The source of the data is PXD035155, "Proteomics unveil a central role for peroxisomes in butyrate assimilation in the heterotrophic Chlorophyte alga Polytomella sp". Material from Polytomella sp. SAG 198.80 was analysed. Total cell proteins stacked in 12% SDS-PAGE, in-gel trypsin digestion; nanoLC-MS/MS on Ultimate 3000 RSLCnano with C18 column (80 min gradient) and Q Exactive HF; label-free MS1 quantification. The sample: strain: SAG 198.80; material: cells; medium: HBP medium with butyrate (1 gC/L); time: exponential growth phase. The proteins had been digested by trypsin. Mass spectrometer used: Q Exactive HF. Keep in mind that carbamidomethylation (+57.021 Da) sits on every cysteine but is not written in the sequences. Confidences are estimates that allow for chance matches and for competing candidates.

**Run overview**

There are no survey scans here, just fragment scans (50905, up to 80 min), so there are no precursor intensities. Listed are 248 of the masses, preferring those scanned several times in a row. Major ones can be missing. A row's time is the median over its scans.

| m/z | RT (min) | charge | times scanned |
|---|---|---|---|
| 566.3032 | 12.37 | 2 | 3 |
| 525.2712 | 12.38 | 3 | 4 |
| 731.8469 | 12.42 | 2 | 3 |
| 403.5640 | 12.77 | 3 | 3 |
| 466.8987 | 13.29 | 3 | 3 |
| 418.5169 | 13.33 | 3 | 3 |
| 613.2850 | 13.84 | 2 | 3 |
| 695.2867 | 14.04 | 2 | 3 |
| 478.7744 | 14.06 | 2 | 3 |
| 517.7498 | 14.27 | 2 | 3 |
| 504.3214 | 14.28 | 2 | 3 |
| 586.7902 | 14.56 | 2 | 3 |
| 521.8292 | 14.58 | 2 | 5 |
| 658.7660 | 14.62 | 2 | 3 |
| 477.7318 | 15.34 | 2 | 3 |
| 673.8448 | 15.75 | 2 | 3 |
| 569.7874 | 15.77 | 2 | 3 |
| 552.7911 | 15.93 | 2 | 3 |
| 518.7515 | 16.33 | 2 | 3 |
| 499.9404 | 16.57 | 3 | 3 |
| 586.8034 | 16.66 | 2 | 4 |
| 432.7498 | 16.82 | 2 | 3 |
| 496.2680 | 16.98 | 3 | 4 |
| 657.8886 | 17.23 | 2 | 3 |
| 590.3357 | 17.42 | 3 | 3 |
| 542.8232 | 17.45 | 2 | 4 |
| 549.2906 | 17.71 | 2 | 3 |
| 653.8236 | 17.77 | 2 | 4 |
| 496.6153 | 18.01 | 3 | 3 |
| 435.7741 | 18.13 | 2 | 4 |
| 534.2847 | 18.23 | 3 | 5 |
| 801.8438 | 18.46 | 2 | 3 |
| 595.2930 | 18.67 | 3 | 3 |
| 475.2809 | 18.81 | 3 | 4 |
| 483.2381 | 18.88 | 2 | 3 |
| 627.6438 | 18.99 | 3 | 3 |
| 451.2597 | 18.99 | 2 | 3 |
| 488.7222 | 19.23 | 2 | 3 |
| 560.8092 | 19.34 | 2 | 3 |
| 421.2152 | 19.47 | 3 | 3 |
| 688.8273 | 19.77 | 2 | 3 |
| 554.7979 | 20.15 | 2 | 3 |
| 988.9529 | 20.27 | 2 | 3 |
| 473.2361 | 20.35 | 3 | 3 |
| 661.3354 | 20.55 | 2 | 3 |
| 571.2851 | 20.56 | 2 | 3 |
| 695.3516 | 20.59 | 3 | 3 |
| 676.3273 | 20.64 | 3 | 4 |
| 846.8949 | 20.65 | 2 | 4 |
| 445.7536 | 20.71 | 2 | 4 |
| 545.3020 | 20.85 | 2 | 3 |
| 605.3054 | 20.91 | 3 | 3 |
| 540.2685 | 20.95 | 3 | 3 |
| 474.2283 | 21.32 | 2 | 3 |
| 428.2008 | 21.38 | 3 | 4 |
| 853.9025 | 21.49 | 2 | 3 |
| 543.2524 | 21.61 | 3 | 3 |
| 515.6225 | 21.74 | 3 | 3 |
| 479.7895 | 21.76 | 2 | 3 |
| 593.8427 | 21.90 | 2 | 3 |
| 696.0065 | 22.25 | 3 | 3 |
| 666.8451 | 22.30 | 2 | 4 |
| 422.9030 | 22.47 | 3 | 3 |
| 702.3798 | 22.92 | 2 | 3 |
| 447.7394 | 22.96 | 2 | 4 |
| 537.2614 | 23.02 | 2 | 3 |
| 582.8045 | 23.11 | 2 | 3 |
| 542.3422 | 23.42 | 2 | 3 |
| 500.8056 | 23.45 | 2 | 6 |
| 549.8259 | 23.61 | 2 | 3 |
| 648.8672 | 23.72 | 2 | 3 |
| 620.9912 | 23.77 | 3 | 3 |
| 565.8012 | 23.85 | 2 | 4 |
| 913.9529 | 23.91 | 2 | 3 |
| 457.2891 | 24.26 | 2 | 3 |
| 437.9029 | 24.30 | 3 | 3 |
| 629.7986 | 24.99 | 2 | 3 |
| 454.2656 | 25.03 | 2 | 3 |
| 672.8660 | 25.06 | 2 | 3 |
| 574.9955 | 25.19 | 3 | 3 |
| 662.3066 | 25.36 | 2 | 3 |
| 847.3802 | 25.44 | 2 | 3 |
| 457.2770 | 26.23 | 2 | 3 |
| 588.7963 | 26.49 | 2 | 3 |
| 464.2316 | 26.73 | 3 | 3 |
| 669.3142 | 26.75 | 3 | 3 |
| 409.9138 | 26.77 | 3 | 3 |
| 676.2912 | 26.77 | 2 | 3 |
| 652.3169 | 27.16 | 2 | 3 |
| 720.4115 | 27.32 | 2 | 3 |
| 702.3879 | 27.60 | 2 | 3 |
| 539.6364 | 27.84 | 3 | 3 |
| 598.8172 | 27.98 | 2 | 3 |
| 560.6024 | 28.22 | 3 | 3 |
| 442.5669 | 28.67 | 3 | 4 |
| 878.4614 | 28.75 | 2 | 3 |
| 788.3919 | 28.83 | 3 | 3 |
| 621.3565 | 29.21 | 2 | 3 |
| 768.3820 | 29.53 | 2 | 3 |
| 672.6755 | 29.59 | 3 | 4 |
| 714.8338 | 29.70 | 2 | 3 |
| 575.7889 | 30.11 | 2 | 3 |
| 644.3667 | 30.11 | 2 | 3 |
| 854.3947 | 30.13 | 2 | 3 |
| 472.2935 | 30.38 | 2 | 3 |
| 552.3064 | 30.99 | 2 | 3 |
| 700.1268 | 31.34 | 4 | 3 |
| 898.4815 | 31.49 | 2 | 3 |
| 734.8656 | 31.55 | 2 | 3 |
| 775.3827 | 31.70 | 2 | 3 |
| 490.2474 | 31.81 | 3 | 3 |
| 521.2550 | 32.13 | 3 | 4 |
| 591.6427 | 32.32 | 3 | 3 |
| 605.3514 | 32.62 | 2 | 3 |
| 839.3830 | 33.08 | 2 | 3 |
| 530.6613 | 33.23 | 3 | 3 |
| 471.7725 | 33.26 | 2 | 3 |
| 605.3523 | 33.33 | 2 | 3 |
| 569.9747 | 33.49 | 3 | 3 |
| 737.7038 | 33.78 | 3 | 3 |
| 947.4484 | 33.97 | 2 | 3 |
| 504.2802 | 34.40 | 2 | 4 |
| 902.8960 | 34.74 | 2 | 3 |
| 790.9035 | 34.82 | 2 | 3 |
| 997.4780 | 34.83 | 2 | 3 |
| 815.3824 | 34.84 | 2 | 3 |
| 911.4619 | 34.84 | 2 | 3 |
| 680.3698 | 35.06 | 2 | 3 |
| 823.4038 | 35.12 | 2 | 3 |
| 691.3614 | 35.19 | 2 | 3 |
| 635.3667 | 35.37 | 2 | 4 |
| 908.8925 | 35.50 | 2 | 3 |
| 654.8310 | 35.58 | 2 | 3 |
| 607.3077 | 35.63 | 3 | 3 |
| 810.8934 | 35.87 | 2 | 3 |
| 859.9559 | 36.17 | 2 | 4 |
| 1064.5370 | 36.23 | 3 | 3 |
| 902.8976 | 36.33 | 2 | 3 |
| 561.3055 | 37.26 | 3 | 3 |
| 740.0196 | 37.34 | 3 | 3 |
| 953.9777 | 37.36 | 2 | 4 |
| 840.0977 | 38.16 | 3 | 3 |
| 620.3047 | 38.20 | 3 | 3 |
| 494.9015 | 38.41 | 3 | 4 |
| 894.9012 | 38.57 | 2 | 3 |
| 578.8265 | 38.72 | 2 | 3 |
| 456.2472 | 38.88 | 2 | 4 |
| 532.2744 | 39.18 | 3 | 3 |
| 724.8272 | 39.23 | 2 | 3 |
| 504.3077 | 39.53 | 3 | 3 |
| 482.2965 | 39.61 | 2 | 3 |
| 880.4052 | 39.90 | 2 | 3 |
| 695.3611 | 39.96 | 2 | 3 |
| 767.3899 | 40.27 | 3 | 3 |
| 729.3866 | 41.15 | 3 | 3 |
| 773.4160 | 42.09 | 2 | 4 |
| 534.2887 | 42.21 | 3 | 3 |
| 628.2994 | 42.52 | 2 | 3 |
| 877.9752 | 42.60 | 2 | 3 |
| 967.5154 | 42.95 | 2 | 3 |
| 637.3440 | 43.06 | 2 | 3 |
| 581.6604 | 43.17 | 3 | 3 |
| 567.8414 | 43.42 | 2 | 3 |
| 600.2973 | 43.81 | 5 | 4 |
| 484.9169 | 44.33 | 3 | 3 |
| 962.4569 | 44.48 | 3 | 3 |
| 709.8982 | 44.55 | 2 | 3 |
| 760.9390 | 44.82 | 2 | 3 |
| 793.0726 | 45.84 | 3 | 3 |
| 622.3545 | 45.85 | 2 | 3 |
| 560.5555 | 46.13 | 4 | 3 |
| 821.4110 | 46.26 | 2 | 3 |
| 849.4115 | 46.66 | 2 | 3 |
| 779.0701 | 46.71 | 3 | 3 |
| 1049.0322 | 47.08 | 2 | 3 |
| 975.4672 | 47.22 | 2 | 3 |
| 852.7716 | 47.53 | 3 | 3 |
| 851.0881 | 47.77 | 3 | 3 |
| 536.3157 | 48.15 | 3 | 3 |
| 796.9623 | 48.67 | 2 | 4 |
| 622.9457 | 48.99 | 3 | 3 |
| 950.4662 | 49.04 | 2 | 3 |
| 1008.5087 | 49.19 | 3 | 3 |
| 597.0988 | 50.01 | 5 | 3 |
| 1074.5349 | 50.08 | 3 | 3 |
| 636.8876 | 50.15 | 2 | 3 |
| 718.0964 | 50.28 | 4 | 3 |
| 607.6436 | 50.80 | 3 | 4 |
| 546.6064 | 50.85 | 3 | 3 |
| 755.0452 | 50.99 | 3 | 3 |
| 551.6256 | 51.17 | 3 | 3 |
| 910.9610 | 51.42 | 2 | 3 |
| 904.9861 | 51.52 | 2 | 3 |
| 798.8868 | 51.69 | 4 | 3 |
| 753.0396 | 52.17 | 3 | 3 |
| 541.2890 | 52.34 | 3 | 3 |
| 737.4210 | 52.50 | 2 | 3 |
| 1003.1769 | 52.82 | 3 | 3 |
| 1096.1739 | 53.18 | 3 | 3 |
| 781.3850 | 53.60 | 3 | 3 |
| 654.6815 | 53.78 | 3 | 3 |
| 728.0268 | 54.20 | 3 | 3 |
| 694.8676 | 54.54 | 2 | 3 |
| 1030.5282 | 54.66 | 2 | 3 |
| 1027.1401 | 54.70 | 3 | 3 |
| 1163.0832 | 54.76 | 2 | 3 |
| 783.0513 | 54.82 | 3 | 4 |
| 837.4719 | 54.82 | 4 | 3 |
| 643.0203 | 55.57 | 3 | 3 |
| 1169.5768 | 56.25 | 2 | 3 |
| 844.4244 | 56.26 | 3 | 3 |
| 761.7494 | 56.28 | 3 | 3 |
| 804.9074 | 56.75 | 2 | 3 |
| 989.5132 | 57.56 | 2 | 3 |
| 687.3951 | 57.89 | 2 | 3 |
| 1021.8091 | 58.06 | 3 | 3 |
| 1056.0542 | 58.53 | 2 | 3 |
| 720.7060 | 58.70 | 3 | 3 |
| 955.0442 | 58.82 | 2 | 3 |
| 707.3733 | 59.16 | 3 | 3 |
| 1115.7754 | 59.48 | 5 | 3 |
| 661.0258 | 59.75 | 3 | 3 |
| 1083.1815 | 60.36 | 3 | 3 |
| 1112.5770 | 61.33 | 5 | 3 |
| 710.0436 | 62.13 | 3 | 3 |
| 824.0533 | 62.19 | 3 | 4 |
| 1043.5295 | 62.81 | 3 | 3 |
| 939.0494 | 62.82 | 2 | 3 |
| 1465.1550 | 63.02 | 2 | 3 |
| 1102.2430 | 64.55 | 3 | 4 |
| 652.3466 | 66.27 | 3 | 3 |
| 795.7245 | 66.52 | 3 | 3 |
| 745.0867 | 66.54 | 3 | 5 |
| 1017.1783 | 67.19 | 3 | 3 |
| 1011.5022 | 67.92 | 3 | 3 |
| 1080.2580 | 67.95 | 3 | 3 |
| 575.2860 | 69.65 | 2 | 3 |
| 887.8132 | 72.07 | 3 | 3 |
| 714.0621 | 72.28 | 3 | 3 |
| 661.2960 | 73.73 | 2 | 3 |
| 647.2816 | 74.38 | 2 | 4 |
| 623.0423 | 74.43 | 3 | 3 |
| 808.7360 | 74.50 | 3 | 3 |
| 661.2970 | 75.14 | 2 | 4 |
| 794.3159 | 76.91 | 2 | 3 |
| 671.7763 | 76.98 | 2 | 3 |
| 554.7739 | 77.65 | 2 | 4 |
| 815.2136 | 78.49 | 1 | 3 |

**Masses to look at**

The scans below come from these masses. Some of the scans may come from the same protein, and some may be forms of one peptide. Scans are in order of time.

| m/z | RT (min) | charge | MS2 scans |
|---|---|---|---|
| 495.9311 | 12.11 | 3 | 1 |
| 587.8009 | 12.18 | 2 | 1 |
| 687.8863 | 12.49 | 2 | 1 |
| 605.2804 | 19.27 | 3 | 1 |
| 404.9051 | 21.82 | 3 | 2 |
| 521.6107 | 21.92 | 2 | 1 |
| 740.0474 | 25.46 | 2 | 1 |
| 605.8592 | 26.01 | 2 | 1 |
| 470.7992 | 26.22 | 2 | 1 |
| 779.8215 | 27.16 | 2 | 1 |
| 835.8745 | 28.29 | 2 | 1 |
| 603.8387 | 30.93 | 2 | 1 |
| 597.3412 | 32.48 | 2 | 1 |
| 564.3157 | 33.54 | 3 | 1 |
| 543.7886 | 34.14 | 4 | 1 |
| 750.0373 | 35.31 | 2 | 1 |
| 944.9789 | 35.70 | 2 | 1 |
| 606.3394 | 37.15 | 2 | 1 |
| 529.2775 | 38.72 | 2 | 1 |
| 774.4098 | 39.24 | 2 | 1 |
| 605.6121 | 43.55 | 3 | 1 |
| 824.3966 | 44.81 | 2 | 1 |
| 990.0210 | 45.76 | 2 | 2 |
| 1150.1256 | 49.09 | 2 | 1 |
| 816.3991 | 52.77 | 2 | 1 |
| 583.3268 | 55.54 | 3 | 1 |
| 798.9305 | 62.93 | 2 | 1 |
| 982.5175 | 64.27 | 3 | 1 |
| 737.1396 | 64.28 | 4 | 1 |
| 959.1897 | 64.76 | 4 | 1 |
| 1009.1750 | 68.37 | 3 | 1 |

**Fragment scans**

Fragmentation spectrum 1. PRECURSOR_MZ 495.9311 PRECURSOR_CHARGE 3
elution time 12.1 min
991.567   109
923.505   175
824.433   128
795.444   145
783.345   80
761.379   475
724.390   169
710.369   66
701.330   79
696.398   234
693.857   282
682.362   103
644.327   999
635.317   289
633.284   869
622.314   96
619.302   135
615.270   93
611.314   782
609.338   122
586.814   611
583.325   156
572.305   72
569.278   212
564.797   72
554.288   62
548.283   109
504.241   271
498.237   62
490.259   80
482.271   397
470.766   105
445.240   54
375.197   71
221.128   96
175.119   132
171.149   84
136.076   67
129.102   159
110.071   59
Explained peaks:
175.12,y1+ +R
470.77,y8++
586.81,y10++ +TM
644.33,y11++ +D
693.86,y12++ +V
824.43,y7-NH3+
923.51,y8-NH3+
635.32,y11-H2O++
548.28,b10-H2O++
171.15,a2+
490.26,p-NH3+++
Proposed peptide: VVDTMVNTPRPTR
Confidence in the match: highly likely, 90%
Protein: Pyruvate kinase (PPAR00522_LOCUS6459, A0A7S0US26, Polytomella parva)
Likely interfering peptide: RIPDELKEEAER, 3+, precursor 495.59. Ions: y3+ 375.20, b4+ 482.27, y4+ 504.24, b5+ 611.31, y5+ 633.28, y6+ 761.38

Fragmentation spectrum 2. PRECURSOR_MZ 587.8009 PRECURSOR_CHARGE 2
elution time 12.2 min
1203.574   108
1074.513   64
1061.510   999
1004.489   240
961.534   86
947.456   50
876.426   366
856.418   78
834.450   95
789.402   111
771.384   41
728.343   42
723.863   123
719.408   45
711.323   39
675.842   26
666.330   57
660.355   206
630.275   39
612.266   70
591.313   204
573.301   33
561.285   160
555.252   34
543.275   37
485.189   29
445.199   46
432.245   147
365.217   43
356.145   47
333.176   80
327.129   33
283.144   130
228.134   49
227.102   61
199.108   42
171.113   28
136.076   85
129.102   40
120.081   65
Explained peaks:
333.18,y3+ +GEK
432.25,y4+ +V
561.29,y5+ +E
660.36,y6+ +V
789.40,y7+ +E
876.43,y8+ +S
947.46,y9+ +A
1004.49,y10+ +G
1061.51,y11+ +G
171.11,b2+ +IG
228.13,b3+ +G
129.10,y1-H2O+
543.28,y5-H2O+
771.38,y7-H2O+
Proposed peptide: IGGASEVEVGEK
Confidence in the match: almost certain, 99%
Protein: Uncharacterized protein (PPAR00522_LOCUS16355, A0A7S0YJP8, Polytomella parva)

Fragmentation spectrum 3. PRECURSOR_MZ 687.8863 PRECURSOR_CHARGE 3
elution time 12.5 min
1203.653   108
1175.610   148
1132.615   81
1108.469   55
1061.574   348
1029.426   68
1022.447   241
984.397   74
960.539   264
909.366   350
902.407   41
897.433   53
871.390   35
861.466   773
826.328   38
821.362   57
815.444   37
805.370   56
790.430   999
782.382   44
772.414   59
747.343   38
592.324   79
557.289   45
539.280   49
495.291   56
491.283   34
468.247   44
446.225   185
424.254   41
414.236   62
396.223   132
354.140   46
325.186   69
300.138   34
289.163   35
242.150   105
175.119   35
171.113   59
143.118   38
Explained peaks: no assignments
Proposed peptide: no confident match

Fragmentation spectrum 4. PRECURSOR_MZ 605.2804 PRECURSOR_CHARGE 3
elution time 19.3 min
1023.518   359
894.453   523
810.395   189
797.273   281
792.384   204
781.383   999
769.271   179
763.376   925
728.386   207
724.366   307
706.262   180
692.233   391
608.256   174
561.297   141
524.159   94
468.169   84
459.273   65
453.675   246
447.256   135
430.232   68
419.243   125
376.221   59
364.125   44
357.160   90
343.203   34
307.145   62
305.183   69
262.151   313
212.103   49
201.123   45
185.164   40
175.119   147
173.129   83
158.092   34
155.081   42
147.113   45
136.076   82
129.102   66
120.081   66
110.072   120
Explained peaks:
147.11,y1+ +K
305.18,y3+ +TG
376.22,y4+ +A
447.26,y5+ +A
561.30,y6+ +N
724.37,y7+ +Y
781.38,y8+ +G
894.45,y9+ +L
1023.52,y10+ +E
129.10,y1-H2O+
430.23,y5-NH3+
763.38,y8-H2O+
136.08,imm Y
Proposed peptide: VM[+15.9949]ESNDVELGYNAATGK
Confidence in the match: almost certain, 99%
Protein: Uncharacterized protein (PPAR00522_LOCUS16355, A0A7S0YJP8, Polytomella parva)

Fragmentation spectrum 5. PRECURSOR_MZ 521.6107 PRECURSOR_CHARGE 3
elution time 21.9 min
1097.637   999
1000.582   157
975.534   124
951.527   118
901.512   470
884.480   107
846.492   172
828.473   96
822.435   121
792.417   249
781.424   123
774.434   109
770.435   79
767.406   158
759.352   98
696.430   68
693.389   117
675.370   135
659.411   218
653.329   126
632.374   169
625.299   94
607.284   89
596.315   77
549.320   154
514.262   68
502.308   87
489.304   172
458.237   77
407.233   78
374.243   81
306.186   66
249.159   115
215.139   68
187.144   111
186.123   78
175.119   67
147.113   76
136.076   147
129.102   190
Explained peaks:
147.11,y1+ +K
374.24,y4+ +AVG
693.39,y7+ +GYV
822.44,y8+ +E
215.14,b2+ +TI
514.26,b5+ +ANN
129.10,y1-H2O+
186.12,y2-H2O+
625.30,b7-NH3+
187.14,a2+
136.08,imm Y
Proposed peptide: TIANNAGVEGYVAVGK
Confidence in the match: highly likely, 90%
Protein: Uncharacterized protein (PPAR00522_LOCUS16355, A0A7S0YJP8, Polytomella parva)

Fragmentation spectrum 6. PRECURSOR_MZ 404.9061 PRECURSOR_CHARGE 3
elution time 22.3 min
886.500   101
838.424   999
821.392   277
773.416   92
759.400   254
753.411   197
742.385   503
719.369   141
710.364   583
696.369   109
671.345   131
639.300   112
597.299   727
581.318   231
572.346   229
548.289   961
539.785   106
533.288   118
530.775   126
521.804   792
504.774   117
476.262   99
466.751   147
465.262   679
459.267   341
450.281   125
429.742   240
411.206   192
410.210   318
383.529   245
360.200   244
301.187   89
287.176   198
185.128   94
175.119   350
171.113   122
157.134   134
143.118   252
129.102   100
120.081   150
Explained peaks:
759.40,y6+
465.26,y8++ +GL
521.80,y9++ +L
171.11,b2+ +LG
129.10,y1-H2O+
742.39,y6-NH3+
143.12,a2+
120.08,imm F
Proposed peptide: LGLGLKFYSSK
Confidence in the match: highly likely, 90%
Protein: Uncharacterized protein (PPAR00522_LOCUS6129, A0A7S0YCZ5, Polytomella parva)

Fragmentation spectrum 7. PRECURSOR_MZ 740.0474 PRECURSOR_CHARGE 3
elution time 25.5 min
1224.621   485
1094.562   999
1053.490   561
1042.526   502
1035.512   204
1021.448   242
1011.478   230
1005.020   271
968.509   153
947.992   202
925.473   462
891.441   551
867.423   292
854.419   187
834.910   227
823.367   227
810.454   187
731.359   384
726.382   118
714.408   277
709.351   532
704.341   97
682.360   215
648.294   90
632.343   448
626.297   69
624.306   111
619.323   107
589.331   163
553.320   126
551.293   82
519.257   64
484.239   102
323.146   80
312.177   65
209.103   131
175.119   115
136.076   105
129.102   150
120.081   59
Explained peaks:
175.12,y1+ +R
312.18,y2+ +H
553.32,y4+ +QI
682.36,y5+ +E
810.45,y6+ +K
925.47,y7+ +D
1224.62,y10+ +EGL
834.91,y14++
891.44,y15++ +L
947.99,y16++ +L
1005.02,y17++ +N
209.10,b2+ +AH
323.15,b3+ +N
704.34,b13++
619.32,b6-NH3+
Proposed peptide: AHNLLSEEVEGLDKEQIHR selected as M+1
Confidence in the match: almost certain, 99%
Protein: Small ribosomal subunit protein uS9c (PPAR00522_LOCUS11682, A0A7S0V1V1, Polytomella parva)

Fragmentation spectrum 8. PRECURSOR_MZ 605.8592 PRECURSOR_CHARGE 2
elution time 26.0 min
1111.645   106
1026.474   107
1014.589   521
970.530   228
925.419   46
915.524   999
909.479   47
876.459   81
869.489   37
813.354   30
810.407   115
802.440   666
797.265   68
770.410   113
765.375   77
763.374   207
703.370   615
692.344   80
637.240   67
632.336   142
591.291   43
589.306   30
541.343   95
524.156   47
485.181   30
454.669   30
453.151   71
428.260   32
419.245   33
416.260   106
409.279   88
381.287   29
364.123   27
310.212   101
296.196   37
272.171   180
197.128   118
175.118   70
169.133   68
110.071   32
Explained peaks: no assignments
Proposed peptide: unassigned

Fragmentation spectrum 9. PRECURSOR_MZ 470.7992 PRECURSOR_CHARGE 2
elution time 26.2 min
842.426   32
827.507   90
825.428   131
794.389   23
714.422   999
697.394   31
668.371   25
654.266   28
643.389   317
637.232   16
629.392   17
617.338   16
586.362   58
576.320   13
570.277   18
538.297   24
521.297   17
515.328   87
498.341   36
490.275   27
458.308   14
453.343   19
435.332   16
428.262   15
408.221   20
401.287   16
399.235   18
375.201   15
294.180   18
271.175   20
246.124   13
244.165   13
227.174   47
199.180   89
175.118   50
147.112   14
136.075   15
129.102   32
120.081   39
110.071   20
Explained peaks:
175.12,y1+ +R
401.29,y3+ +IL
458.31,y4+ +G
515.33,y5+ +G
586.36,y6+ +A
643.39,y7+ +G
714.42,y8+ +A
827.51,y9+ +L
227.17,b2+ +LL
271.18,y2-NH3+
697.39,y8-NH3+
199.18,a2+
Proposed peptide: LLAGAGGILR
Confidence in the match: almost certain, 99%
Protein: RSE1/DDB1/CPSF1 C-terminal domain-containing protein (PPAR00522_LOCUS7820, A0A7S0UTG2, Polytomella parva)

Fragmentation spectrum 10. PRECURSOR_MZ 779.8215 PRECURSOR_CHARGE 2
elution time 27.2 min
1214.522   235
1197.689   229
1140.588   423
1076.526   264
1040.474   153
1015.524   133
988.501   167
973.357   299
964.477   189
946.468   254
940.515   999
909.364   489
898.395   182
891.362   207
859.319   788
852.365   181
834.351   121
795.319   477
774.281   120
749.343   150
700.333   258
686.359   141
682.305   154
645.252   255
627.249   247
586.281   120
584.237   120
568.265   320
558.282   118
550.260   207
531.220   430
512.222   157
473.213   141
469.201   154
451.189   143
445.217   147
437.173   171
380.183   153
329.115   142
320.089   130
Explained peaks:
329.12,y2+ +M[+15.9949]Y
859.32,y8+
973.36,y10+ +GG
586.28,b7+
700.33,b9+ +GG
909.36,y10-CH4SO+
469.20,b6-H2O+
568.27,b7-H2O+
682.31,b9-H2O+
1040.47,b13-H2O+
558.28,a7+
320.09,internal-GDM[+15.9949]
531.22,internal-PGGFGD
Proposed peptide: STSGPGVGGPGGFGDM[+15.9949]Y
Confidence in the match: about even, 60%
Alternative assignments: other (about even, 40%)
Protein: Uncharacterized protein (PPAR00522_LOCUS16355, A0A7S0YJP8, Polytomella parva), if the peptide is right

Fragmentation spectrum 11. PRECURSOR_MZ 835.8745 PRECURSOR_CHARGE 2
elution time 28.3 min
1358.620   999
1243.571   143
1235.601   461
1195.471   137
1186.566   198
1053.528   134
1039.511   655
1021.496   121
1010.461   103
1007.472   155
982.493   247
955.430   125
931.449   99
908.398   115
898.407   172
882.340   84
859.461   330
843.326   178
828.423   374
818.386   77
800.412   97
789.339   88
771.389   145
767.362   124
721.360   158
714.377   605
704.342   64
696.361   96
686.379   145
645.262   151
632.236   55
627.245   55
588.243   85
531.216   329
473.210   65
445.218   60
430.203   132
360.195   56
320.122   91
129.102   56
Explained peaks:
632.24,y5+
843.33,y8+ +PGG
714.38,b8+
771.39,b9+ +G
828.42,b10+ +G
982.49,b12+ +PG
1039.51,b13+ +G
1186.57,b14+ +F
1358.62,b16+ +GD
882.34,y9-H2O+
696.36,b8-H2O+
1021.50,b13-H2O+
686.38,a8+
320.12,internal-FGD
531.22,internal-PGGFGD
Proposed peptide: KSTSGPGVGGPGGFGDMY
Confidence in the match: highly likely, 90%
Protein: Uncharacterized protein (PPAR00522_LOCUS16355, A0A7S0YJP8, Polytomella parva)

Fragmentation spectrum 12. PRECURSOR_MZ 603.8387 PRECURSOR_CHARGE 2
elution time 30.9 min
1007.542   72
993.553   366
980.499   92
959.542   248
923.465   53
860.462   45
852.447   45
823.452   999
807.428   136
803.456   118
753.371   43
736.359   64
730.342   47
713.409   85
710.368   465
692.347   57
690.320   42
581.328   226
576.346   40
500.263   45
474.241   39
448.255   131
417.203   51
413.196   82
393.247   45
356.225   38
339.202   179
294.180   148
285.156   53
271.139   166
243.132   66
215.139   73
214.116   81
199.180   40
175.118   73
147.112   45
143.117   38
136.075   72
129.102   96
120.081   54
Explained peaks:
147.11,y1+ +K
294.18,y2+ +F
393.25,y3+ +V
581.33,y5+ +ST
710.37,y6+ +E
823.45,y7+ +I
993.55,y9+ +GI
214.12,b2+ +VN
271.14,b3+ +G
129.10,y1-H2O+
215.14,internal-IE-CO
243.13,internal-IE
285.16,internal-NGI
120.08,imm F
Proposed peptide: VNGIIESTVFK
Confidence in the match: almost certain, 99%
Protein: phosphoglycerate dehydrogenase (A6XGS4, Polytomella parva)

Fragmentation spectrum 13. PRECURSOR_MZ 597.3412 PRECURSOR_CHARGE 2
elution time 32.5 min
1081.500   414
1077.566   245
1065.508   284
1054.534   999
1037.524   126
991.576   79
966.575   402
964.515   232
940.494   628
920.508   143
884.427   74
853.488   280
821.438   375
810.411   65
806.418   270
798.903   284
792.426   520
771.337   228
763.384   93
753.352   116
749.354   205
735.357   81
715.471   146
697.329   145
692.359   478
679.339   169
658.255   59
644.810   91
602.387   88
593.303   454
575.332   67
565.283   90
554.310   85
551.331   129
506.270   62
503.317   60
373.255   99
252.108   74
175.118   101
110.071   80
Explained peaks:
503.32,y5+
602.39,y6+ +V
715.47,y7+ +L
Proposed peptide: TETFLVVGTVK
Confidence in the match: highly likely, 90%
Protein: RSE1/DDB1/CPSF1 C-terminal domain-containing protein (PPAR00522_LOCUS7820, A0A7S0UTG2, Polytomella parva)

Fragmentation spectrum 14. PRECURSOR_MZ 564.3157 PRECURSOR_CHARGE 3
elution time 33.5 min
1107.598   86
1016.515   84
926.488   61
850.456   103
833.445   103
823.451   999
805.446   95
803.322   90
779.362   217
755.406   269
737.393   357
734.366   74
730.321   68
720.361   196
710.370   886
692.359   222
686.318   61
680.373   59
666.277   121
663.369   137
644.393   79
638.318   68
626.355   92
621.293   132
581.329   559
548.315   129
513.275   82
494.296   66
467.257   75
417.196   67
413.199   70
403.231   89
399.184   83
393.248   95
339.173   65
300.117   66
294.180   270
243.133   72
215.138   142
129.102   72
Compared with scan 12, the neutral mass is about 484.26 Da heavier. Shared peaks include that scan's y2+, y3+, y5+, y6+ and y7+. Moved by the same mass: that scan's b3+ to 755.41 (b7+ here).
Explained peaks:
294.18,y2+ +FK
393.25,y3+ +V
494.30,y4+ +T
581.33,y5+ +S
710.37,y6+ +E
823.45,y7+ +I
1107.60,y10+ +NGI
243.13,b2+ +EI
755.41,b7+
129.10,y1-H2O+
692.36,y6-H2O+
805.45,y7-H2O+
467.26,b4-H2O+
680.37,b6-H2O+
737.39,b7-H2O+
215.14,a2+
417.20,internal-ESTV
Proposed peptide: EINKVNGIIESTVFK
Confidence in the match: almost certain, 99%
Protein: phosphoglycerate dehydrogenase (A6XGS4, Polytomella parva)

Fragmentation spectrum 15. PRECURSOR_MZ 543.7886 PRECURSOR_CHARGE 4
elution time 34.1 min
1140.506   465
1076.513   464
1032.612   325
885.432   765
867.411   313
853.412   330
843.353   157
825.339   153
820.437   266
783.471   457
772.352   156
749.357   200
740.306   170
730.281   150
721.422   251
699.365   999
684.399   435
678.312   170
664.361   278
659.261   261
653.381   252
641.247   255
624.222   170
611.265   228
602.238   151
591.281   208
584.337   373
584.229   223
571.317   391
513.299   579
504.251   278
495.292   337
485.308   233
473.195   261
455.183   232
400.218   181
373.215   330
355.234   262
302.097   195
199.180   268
Explained peaks: no assignments
Proposed peptide: none found

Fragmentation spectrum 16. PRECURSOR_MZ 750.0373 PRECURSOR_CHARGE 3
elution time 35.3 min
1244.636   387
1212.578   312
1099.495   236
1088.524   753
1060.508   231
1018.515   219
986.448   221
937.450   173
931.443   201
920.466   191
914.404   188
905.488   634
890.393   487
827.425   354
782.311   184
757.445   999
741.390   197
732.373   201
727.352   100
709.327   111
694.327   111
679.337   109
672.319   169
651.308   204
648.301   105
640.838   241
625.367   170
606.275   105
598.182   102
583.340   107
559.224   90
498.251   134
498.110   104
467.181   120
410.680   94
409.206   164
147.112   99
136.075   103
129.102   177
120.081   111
Explained peaks:
147.11,y1+ +K
757.45,y7+
1244.64,y12+
672.32,b6+
890.39,b8+ +M[+15.9949]A
129.10,y1-H2O+
986.45,b9-NH3+
Proposed peptide: DDKEAIM[+15.9949]AIGVDSEPSEALLK selected as M+1
Confidence in the match: highly likely, 90%
Protein: phosphoglycerate dehydrogenase (A6XGS4, Polytomella parva)

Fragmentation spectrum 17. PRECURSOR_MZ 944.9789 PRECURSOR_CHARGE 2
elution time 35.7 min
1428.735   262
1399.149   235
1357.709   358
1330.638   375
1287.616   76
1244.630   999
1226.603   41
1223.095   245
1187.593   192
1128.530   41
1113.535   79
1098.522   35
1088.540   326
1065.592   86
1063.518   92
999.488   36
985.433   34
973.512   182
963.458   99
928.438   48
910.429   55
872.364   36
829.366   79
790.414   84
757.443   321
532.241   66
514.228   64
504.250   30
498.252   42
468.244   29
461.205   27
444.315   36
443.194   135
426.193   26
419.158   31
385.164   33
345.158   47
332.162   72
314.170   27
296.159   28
Explained peaks:
444.32,y4+
757.44,y7+ +PSE
973.51,y9+ +SE
1088.54,y10+ +D
1187.59,y11+ +V
1244.63,y12+ +G
1357.71,y13+ +I
1428.74,y14+ +A
314.17,b3+ +EAI
461.21,b4+ +M[+15.9949]
532.24,b5+ +A
1226.60,y12-H2O+
296.16,b3-H2O+
443.19,b4-H2O+
468.24,b5-CH4SO+
514.23,b5-H2O+
332.16,internal-AIM[+15.9949]
498.25,internal-PSEAL
Proposed peptide: EAIM[+15.9949]AIGVDSEPSEALLK
Confidence in the match: almost certain, 99%
Protein: phosphoglycerate dehydrogenase (A6XGS4, Polytomella parva)

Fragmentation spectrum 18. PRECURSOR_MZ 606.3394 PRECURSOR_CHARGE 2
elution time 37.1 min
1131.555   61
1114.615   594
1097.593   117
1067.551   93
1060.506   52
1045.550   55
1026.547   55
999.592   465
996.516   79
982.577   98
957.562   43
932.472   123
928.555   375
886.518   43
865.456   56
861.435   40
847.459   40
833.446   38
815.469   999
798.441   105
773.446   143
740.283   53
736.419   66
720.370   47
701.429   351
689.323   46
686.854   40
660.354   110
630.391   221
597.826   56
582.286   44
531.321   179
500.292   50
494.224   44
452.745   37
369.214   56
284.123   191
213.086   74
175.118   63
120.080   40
Explained peaks:
175.12,y1+ +R
531.32,y4+ +LKD
630.39,y5+ +V
701.43,y6+ +A
815.47,y7+ +N
928.56,y8+ +L
999.59,y9+ +A
1114.62,y10+ +D
213.09,b2+ +PD
284.12,b3+ +A
582.29,b6+ +LNA
798.44,y7-NH3+
1097.59,y10-NH3+
494.22,b5-NH3+
597.83,p-NH3++
Proposed peptide: PDALNAVLKDR
Confidence in the match: almost certain, 99%
Protein: Mitochondrial carrier protein (PPAR00522_LOCUS22736, A0A7S0VRJ7, Polytomella parva)

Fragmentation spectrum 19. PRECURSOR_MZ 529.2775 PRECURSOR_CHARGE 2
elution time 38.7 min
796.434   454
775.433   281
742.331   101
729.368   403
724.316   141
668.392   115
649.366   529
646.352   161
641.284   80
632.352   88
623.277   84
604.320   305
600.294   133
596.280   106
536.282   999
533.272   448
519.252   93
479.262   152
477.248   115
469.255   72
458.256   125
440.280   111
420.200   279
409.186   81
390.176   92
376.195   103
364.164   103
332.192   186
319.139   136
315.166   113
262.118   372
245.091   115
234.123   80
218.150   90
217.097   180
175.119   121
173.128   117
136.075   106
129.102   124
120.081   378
Explained peaks:
218.15,y2+ +AK
332.19,y3+ +N
479.26,y4+ +F
536.28,y5+ +G
649.37,y6+ +I
796.43,y7+ +F
262.12,b2+ +FN
409.19,b3+ +F
129.10,y1-H2O+
315.17,y3-NH3+
519.25,y5-NH3+
245.09,b2-NH3+
234.12,a2+
319.14,internal-GFN
390.18,internal-GFNA
120.08,imm F
Proposed peptide: FNFIGFNAK
Confidence in the match: almost certain, 99%
Protein: Uncharacterized protein (PPAR00522_LOCUS2402, A0A7S0UT38, Polytomella parva)

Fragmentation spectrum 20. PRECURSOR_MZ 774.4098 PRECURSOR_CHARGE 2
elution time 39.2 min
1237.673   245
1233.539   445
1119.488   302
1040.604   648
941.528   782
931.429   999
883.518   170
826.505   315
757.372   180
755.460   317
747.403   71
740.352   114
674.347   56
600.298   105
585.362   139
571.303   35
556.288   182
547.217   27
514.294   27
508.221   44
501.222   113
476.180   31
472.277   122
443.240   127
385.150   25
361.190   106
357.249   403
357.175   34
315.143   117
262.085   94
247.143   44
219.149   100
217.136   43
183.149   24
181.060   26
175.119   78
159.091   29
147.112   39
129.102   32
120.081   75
Explained peaks:
147.11,y1+ +K
357.25,y3+ +PL
472.28,y4+ +D
585.36,y5+ +I
755.46,y7+ +GI
826.51,y8+ +A
941.53,y9+ +D
1040.60,y10+ +V
247.14,b2+ +FV
361.19,b3+ +N
508.22,b4+ +M[+15.9949]
129.10,y1-H2O+
1237.67,y12-CH4SO+
219.15,a2+
262.09,internal-NM[+15.9949]
357.18,internal-DAGI
476.18,internal-NM[+15.9949]VD
120.08,imm F
Proposed peptide: FVNM[+15.9949]VDAGIIDPLK
Confidence in the match: almost certain, 99%
Protein: Uncharacterized protein (PPAR00522_LOCUS16355, A0A7S0YJP8, Polytomella parva)

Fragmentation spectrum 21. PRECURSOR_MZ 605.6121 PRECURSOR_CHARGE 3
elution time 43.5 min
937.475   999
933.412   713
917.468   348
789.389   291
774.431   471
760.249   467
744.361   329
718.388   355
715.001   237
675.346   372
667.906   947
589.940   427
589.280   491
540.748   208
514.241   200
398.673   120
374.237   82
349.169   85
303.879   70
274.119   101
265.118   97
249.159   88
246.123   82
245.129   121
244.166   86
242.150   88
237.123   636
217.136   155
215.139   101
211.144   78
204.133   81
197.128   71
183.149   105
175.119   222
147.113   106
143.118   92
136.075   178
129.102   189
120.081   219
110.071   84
Explained peaks:
147.11,y1+ +K
204.13,y2+ +G
374.24,y4+ +GL
933.41,y8+
540.75,y9++ +F
589.28,y10++ +P
265.12,b2+ +TY
129.10,y1-H2O+
237.12,a2+
110.07,imm H
120.08,imm F
136.08,imm Y
Proposed peptide: TYMLEPFFHCDGLGK
Confidence in the match: almost certain, 99%
Protein: Small ribosomal subunit protein uS9c (PPAR00522_LOCUS11682, A0A7S0V1V1, Polytomella parva)

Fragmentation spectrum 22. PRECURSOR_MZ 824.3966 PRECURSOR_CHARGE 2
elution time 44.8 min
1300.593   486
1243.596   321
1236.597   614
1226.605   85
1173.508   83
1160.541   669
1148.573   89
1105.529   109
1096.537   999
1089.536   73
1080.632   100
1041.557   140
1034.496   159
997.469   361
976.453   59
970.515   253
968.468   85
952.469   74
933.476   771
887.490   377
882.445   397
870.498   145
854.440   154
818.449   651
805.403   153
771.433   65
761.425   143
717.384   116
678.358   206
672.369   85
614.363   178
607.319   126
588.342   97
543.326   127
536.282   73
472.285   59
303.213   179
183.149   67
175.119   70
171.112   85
Explained peaks:
175.12,y1+ +R
536.28,y4+ +TLM[+15.9949]
607.32,y5+ +A
678.36,y6+ +A
882.45,y8+ +GF
997.47,y9+ +D
1160.54,y10+ +Y
171.11,b2+ +GL
472.29,y4-CH4SO+
543.33,y5-CH4SO+
614.36,y6-CH4SO+
761.43,y7-CH4SO+
818.45,y8-CH4SO+
933.48,y9-CH4SO+
1096.54,y10-CH4SO+
1300.59,y12-CH4SO+
Proposed peptide: GLLGM[+15.9949]YDGFAATLM[+15.9949]R
Confidence in the match: almost certain, 99%
Protein: Mitochondrial carrier protein (PPAR00522_LOCUS22736, A0A7S0VRJ7, Polytomella parva)

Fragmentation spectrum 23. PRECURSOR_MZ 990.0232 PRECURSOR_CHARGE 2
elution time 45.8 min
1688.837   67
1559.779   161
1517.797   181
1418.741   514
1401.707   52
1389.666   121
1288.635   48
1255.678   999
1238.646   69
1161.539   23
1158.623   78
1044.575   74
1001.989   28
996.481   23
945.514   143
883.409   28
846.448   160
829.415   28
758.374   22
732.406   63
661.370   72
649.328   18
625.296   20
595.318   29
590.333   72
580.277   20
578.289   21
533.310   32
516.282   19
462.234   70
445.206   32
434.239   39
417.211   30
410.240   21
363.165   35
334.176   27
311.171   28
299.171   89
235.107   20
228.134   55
Explained peaks:
533.31,y4+
590.33,y5+ +G
661.37,y6+ +A
732.41,y7+ +A
846.45,y8+ +N
945.51,y9+ +V
1044.58,y10+ +V
1158.62,y11+ +N
1255.68,y12+ +P
1418.74,y13+ +Y
1517.80,y14+ +V
228.13,b2+ +VQ
299.17,b3+ +A
462.23,b4+ +Y
516.28,y4-NH3+
829.42,y8-NH3+
1238.65,y12-NH3+
1401.71,y13-NH3+
445.21,b4-NH3+
434.24,a4+
235.11,internal-AY
311.17,internal-PNV
334.18,internal-AYV
363.17,internal-QAY
410.24,internal-PNVV
595.32,internal-PNVVNA
Proposed peptide: VQAYVYPNVVNAAGCILK
Confidence in the match: almost certain, 99%
Protein: Mitochondrial carrier protein (PPAR00522_LOCUS22736, A0A7S0VRJ7, Polytomella parva)

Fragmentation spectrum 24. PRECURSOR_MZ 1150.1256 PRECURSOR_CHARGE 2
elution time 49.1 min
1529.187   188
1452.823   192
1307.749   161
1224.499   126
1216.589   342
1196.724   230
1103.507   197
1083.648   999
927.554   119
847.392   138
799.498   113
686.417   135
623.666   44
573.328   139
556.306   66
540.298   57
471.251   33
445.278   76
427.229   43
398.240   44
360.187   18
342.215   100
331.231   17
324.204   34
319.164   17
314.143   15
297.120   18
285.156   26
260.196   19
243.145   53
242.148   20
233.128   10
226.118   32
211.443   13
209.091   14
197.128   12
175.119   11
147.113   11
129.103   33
Explained peaks:
147.11,y1+ +K
260.20,y2+ +L
331.23,y3+ +A
445.28,y4+ +N
573.33,y5+ +Q
686.42,y6+ +I
799.50,y7+ +I
927.55,y8+ +Q
1083.65,y10+ +GV
1196.72,y11+ +I
243.15,b2+ +NK
342.22,b3+ +V
471.25,b4+ +E
847.39,b7+ +NFD
1103.51,b9+ +QQ
1216.59,b10+ +I
129.10,y1-H2O+
556.31,y5-NH3+
1307.75,y12-NH3+
226.12,b2-NH3+
324.20,b3-H2O+
242.15,internal-QI
285.16,internal-GVQ
314.14,internal-QNA
398.24,internal-QIGV
427.23,internal-QQIG
Proposed peptide: NKVENFDQQIGVQIIQNALK
Confidence in the match: almost certain, 99%
Protein: Uncharacterized protein (PPAR00522_LOCUS16355, A0A7S0YJP8, Polytomella parva)

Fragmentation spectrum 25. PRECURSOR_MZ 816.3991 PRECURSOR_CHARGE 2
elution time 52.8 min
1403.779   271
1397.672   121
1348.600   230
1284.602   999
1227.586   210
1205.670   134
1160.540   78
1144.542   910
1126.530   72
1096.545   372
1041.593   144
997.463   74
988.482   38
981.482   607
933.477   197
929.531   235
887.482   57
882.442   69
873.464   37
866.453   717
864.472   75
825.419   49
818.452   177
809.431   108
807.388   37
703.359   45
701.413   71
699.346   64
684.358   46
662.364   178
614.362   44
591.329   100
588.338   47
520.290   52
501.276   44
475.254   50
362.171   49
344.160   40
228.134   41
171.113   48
Against scan 22, this peptide measures about 16.00 Da lighter. Shared peaks include that scan's b2+. Moved by the same mass: scan 22's y4+ to 520.29, y5+ to 591.33, y6+ to 662.36, y8+ to 866.45, y9+ to 981.48.
Explained peaks:
520.29,y4+
591.33,y5+ +A
662.36,y6+ +A
809.43,y7+ +F
866.45,y8+ +G
981.48,y9+ +D
1144.54,y10+ +Y
1348.60,y12+ +GM[+15.9949]
171.11,b2+ +GL
1126.53,y10-H2O+
1227.59,y11-CH4SO+
1284.60,y12-CH4SO+
807.39,p-H2O++
Proposed peptide: GLLGM[+15.9949]YDGFAATLMR
Confidence in the match: almost certain, 99%
Protein: Mitochondrial carrier protein (PPAR00522_LOCUS22736, A0A7S0VRJ7, Polytomella parva)

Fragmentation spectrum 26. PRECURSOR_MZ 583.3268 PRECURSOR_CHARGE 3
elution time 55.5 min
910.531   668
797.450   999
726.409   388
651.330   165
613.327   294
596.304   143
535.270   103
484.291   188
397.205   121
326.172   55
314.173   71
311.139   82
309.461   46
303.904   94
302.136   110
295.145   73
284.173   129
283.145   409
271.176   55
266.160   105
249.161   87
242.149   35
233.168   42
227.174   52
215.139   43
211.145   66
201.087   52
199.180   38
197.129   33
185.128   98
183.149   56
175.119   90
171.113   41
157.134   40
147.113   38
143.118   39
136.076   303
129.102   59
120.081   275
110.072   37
Explained peaks:
147.11,y1+ +K
284.17,y2+ +H
484.29,y4+ +SI
613.33,y5+ +E
726.41,y6+ +I
797.45,y7+ +A
910.53,y8+ +L
311.14,b2+ +FY
129.10,y1-H2O+
266.16,y2-H2O+
596.30,y5-NH3+
283.15,a2+
157.13,internal-IA-CO
185.13,internal-IA
197.13,internal-TL-H2O
199.18,internal-LL-CO
201.09,internal-AE
215.14,internal-TL
227.17,internal-LL
302.14,internal-AET
314.17,internal-IAE
110.07,imm H
120.08,imm F
136.08,imm Y
Proposed peptide: FYIAETLLAIESIHK
Confidence in the match: almost certain, 99%
Protein: non-specific serine/threonine protein kinase (PPAR00522_LOCUS4975, A0A7S0UTA4, Polytomella parva)

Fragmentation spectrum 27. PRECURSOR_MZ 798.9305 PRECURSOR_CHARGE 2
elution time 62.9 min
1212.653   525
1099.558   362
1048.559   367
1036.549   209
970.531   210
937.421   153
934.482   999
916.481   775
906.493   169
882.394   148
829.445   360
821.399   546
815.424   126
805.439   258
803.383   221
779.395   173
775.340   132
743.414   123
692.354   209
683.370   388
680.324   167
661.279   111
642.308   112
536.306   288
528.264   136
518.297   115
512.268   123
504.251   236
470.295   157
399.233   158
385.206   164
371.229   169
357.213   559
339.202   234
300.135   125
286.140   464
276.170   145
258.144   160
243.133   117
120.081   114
Explained peaks:
536.31,y4+
683.37,y5+ +F
970.53,y8+ +STV
1099.56,y9+ +E
1212.65,y10+ +I
385.21,b4+
815.42,b8+
518.30,y4-H2O+
357.21,a4+
286.14,internal-N[+0.9840]GI
371.23,internal-KEL
120.08,imm F
Proposed peptide: VN[+0.9840]GIIESTVFKELF
Confidence in the match: highly likely, 90%
Protein: phosphoglycerate dehydrogenase (A6XGS4, Polytomella parva)

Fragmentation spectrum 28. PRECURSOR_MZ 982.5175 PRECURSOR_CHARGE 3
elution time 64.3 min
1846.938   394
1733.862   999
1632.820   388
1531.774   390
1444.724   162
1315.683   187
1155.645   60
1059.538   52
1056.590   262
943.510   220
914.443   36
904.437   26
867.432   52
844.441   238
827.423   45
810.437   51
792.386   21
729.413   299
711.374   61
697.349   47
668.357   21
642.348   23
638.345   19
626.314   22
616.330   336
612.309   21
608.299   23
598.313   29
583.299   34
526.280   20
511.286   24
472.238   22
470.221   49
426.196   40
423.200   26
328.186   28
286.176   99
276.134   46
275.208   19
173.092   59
Explained peaks:
275.21,y2+ +KK
616.33,y5+ +PED
729.41,y6+ +L
844.44,y7+ +D
943.51,y8+ +V
1056.59,y9+ +I
1155.65,y10+ +V
1315.68,y11+ +C
1444.72,y12+ +E
1531.77,y13+ +S
1632.82,y14+ +T
1733.86,y15+ +T
867.43,y15++
1846.94,y16+ +I
1059.54,y19++ +ASL
173.09,b2+ +TA
286.18,b3+ +L
642.35,b7+
598.31,y5-H2O+
827.42,y7-NH3+
711.37,b8-H2O+
810.44,b9-H2O+
328.19,internal-LVD
470.22,internal-PEDK
Proposed peptide: TALVDAASVASLITTSECVIVDLPEDKK
Confidence in the match: almost certain, 99%
Protein: Uncharacterized protein (PPAR00522_LOCUS16355, A0A7S0YJP8, Polytomella parva)

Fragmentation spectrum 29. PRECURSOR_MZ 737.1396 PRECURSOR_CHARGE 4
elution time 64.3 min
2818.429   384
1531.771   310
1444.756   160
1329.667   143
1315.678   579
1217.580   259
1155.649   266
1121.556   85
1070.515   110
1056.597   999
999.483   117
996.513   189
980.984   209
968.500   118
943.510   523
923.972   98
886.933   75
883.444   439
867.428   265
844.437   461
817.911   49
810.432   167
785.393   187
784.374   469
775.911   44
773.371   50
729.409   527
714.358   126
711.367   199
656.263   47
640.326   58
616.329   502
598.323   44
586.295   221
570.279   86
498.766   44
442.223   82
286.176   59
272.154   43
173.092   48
The same neutral mass as scan 28, at another charge and at about the same time. Recurring here: scan 28's y6+, y7+, y8+, y9+, y10+, y11+, y13+ and y15++.
Explained peaks:
616.33,y5+
729.41,y6+ +L
844.44,y7+ +D
943.51,y8+ +V
1056.60,y9+ +I
1155.65,y10+ +V
1315.68,y11+ +C
1444.76,y12+ +E
1531.77,y13+ +S
867.43,y15++ +TT
923.97,y16++ +I
173.09,b2+ +TA
286.18,b3+ +L
598.32,y5-H2O+
714.36,y12-NH3++
711.37,b8-H2O+
810.43,b9-H2O+
968.50,b11-H2O+
Proposed peptide: TALVDAASVASLITTSECVIVDLPEDKK
Confidence in the match: highly likely, 90%
Protein: Uncharacterized protein (PPAR00522_LOCUS16355, A0A7S0YJP8, Polytomella parva)

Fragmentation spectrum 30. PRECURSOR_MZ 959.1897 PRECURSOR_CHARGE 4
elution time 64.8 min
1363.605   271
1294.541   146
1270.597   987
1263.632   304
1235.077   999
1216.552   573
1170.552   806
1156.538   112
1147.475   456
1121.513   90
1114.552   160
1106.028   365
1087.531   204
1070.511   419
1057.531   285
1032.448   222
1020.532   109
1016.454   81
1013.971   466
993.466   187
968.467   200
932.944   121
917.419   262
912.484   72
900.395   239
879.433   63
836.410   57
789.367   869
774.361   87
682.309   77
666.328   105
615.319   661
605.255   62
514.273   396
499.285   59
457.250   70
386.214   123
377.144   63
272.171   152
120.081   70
Explained peaks: no assignments
Proposed peptide: unknown

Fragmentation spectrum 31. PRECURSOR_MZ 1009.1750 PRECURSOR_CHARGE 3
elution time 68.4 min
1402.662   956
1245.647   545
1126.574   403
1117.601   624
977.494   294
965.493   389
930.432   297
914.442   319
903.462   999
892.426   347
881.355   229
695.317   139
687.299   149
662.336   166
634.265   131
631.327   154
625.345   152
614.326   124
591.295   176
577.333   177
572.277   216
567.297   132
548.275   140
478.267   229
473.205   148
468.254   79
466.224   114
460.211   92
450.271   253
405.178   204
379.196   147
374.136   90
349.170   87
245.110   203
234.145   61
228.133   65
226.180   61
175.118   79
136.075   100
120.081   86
Explained peaks:
234.15,y2+ +SK
349.17,y3+ +D
591.30,y5+ +LE
662.34,y6+ +A
903.46,y8+ +LQ
1117.60,y10+ +TI
1245.65,y11+ +Q
687.30,b6+
914.44,b8+ +VQ
460.21,y4-H2O+
614.33,y11-H2O++
374.14,internal-PEM[+15.9949]
473.21,internal-VPEM[+15.9949]
120.08,imm F
136.08,imm Y
Proposed peptide: DVPEM[+15.9949]VVQFTVYEQVQTILQALEDSK
Confidence in the match: highly likely, 90%
Protein: Mitochondrial carrier protein (PPAR00522_LOCUS22736, A0A7S0VRJ7, Polytomella parva)

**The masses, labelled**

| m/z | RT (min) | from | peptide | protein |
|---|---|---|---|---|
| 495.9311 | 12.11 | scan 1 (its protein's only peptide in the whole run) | VVDTMVNTPRPTR | Pyruvate kinase (A0A7S0US26) (rests on one peptide) |
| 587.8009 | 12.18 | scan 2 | IGGASEVEVGEK | Uncharacterized protein (A0A7S0YJP8) |
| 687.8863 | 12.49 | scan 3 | unknown | - |
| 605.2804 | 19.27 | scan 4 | VM[+15.9949]ESNDVELGYNAATGK | Uncharacterized protein (A0A7S0YJP8) |
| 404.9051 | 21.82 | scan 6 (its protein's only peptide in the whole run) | LGLGLKFYSSK | Uncharacterized protein (A0A7S0YCZ5) (rests on one peptide) |
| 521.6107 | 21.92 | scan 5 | TIANNAGVEGYVAVGK | Uncharacterized protein (A0A7S0YJP8) |
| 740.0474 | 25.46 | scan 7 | AHNLLSEEVEGLDKEQIHR selected as M+1 | Small ribosomal subunit protein uS9c (A0A7S0V1V1) |
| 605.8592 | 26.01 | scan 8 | unknown | - |
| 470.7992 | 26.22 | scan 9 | LLAGAGGILR | RSE1/DDB1/CPSF1 C-terminal domain-containing protein (A0A7S0UTG2) |
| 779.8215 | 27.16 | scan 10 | STSGPGVGGPGGFGDM[+15.9949]Y (uncertain) | Uncharacterized protein (A0A7S0YJP8), if the peptide is right |
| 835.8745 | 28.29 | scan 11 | KSTSGPGVGGPGGFGDMY | Uncharacterized protein (A0A7S0YJP8) |
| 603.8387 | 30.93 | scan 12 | VNGIIESTVFK | phosphoglycerate dehydrogenase (A6XGS4) |
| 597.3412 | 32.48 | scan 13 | TETFLVVGTVK | RSE1/DDB1/CPSF1 C-terminal domain-containing protein (A0A7S0UTG2) |
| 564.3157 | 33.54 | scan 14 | EINKVNGIIESTVFK | phosphoglycerate dehydrogenase (A6XGS4) |
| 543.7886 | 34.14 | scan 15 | unknown | - |
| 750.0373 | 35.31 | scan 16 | DDKEAIM[+15.9949]AIGVDSEPSEALLK selected as M+1 | phosphoglycerate dehydrogenase (A6XGS4) |
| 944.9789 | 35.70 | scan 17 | EAIM[+15.9949]AIGVDSEPSEALLK | phosphoglycerate dehydrogenase (A6XGS4) |
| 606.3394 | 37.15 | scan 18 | PDALNAVLKDR | Mitochondrial carrier protein (A0A7S0VRJ7) |
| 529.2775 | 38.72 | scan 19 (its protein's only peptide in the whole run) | FNFIGFNAK | Uncharacterized protein (A0A7S0UT38) (rests on one peptide) |
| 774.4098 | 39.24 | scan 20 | FVNM[+15.9949]VDAGIIDPLK | Uncharacterized protein (A0A7S0YJP8) |
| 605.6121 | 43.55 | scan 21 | TYMLEPFFHCDGLGK | Small ribosomal subunit protein uS9c (A0A7S0V1V1) |
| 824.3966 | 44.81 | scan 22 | GLLGM[+15.9949]YDGFAATLM[+15.9949]R | Mitochondrial carrier protein (A0A7S0VRJ7) |
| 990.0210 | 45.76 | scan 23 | VQAYVYPNVVNAAGCILK | Mitochondrial carrier protein (A0A7S0VRJ7) |
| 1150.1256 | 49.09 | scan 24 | NKVENFDQQIGVQIIQNALK | Uncharacterized protein (A0A7S0YJP8) |
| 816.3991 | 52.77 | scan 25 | GLLGM[+15.9949]YDGFAATLMR | Mitochondrial carrier protein (A0A7S0VRJ7) |
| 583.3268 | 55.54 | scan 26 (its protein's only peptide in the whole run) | FYIAETLLAIESIHK | non-specific serine/threonine protein kinase (A0A7S0UTA4) (rests on one peptide) |
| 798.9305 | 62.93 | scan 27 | VN[+0.9840]GIIESTVFKELF | phosphoglycerate dehydrogenase (A6XGS4) |
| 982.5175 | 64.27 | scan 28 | TALVDAASVASLITTSECVIVDLPEDKK | Uncharacterized protein (A0A7S0YJP8) |
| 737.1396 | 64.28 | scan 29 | TALVDAASVASLITTSECVIVDLPEDKK | Uncharacterized protein (A0A7S0YJP8) |
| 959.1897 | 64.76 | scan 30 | unknown | - |
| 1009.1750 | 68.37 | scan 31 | DVPEM[+15.9949]VVQFTVYEQVQTILQALEDSK | Mitochondrial carrier protein (A0A7S0VRJ7) |

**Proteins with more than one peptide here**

- Scans 2, 4, 5, 11, 20, 24, 28 and 29: 7 peptides of Uncharacterized protein (PPAR00522_LOCUS16355, A0A7S0YJP8, Polytomella parva). These scans cover residues 14-25, 64-83, 88-134 and 138-182 of its 182 residues. Scan 10 may belong here too.
- Scans 7 and 21: 2 peptides of Small ribosomal subunit protein uS9c (PPAR00522_LOCUS11682, A0A7S0V1V1, Polytomella parva). These scans cover residues 103-121 and 298-312 of its 381 residues.
- Scans 9 and 13: 2 peptides of RSE1/DDB1/CPSF1 C-terminal domain-containing protein (PPAR00522_LOCUS7820, A0A7S0UTG2, Polytomella parva). These scans cover residues 409-419 and 468-477 of its 596 residues.
- Scans 12, 14, 16, 17 and 27: 5 peptides of phosphoglycerate dehydrogenase (A6XGS4, Polytomella parva). These scans cover residues 153-191 of its 191 residues.
- Scans 18, 22, 23, 25 and 31: 4 peptides of Mitochondrial carrier protein (PPAR00522_LOCUS22736, A0A7S0VRJ7, Polytomella parva). These scans cover residues 28-45, 48-88 and 137-147 of its 198 residues.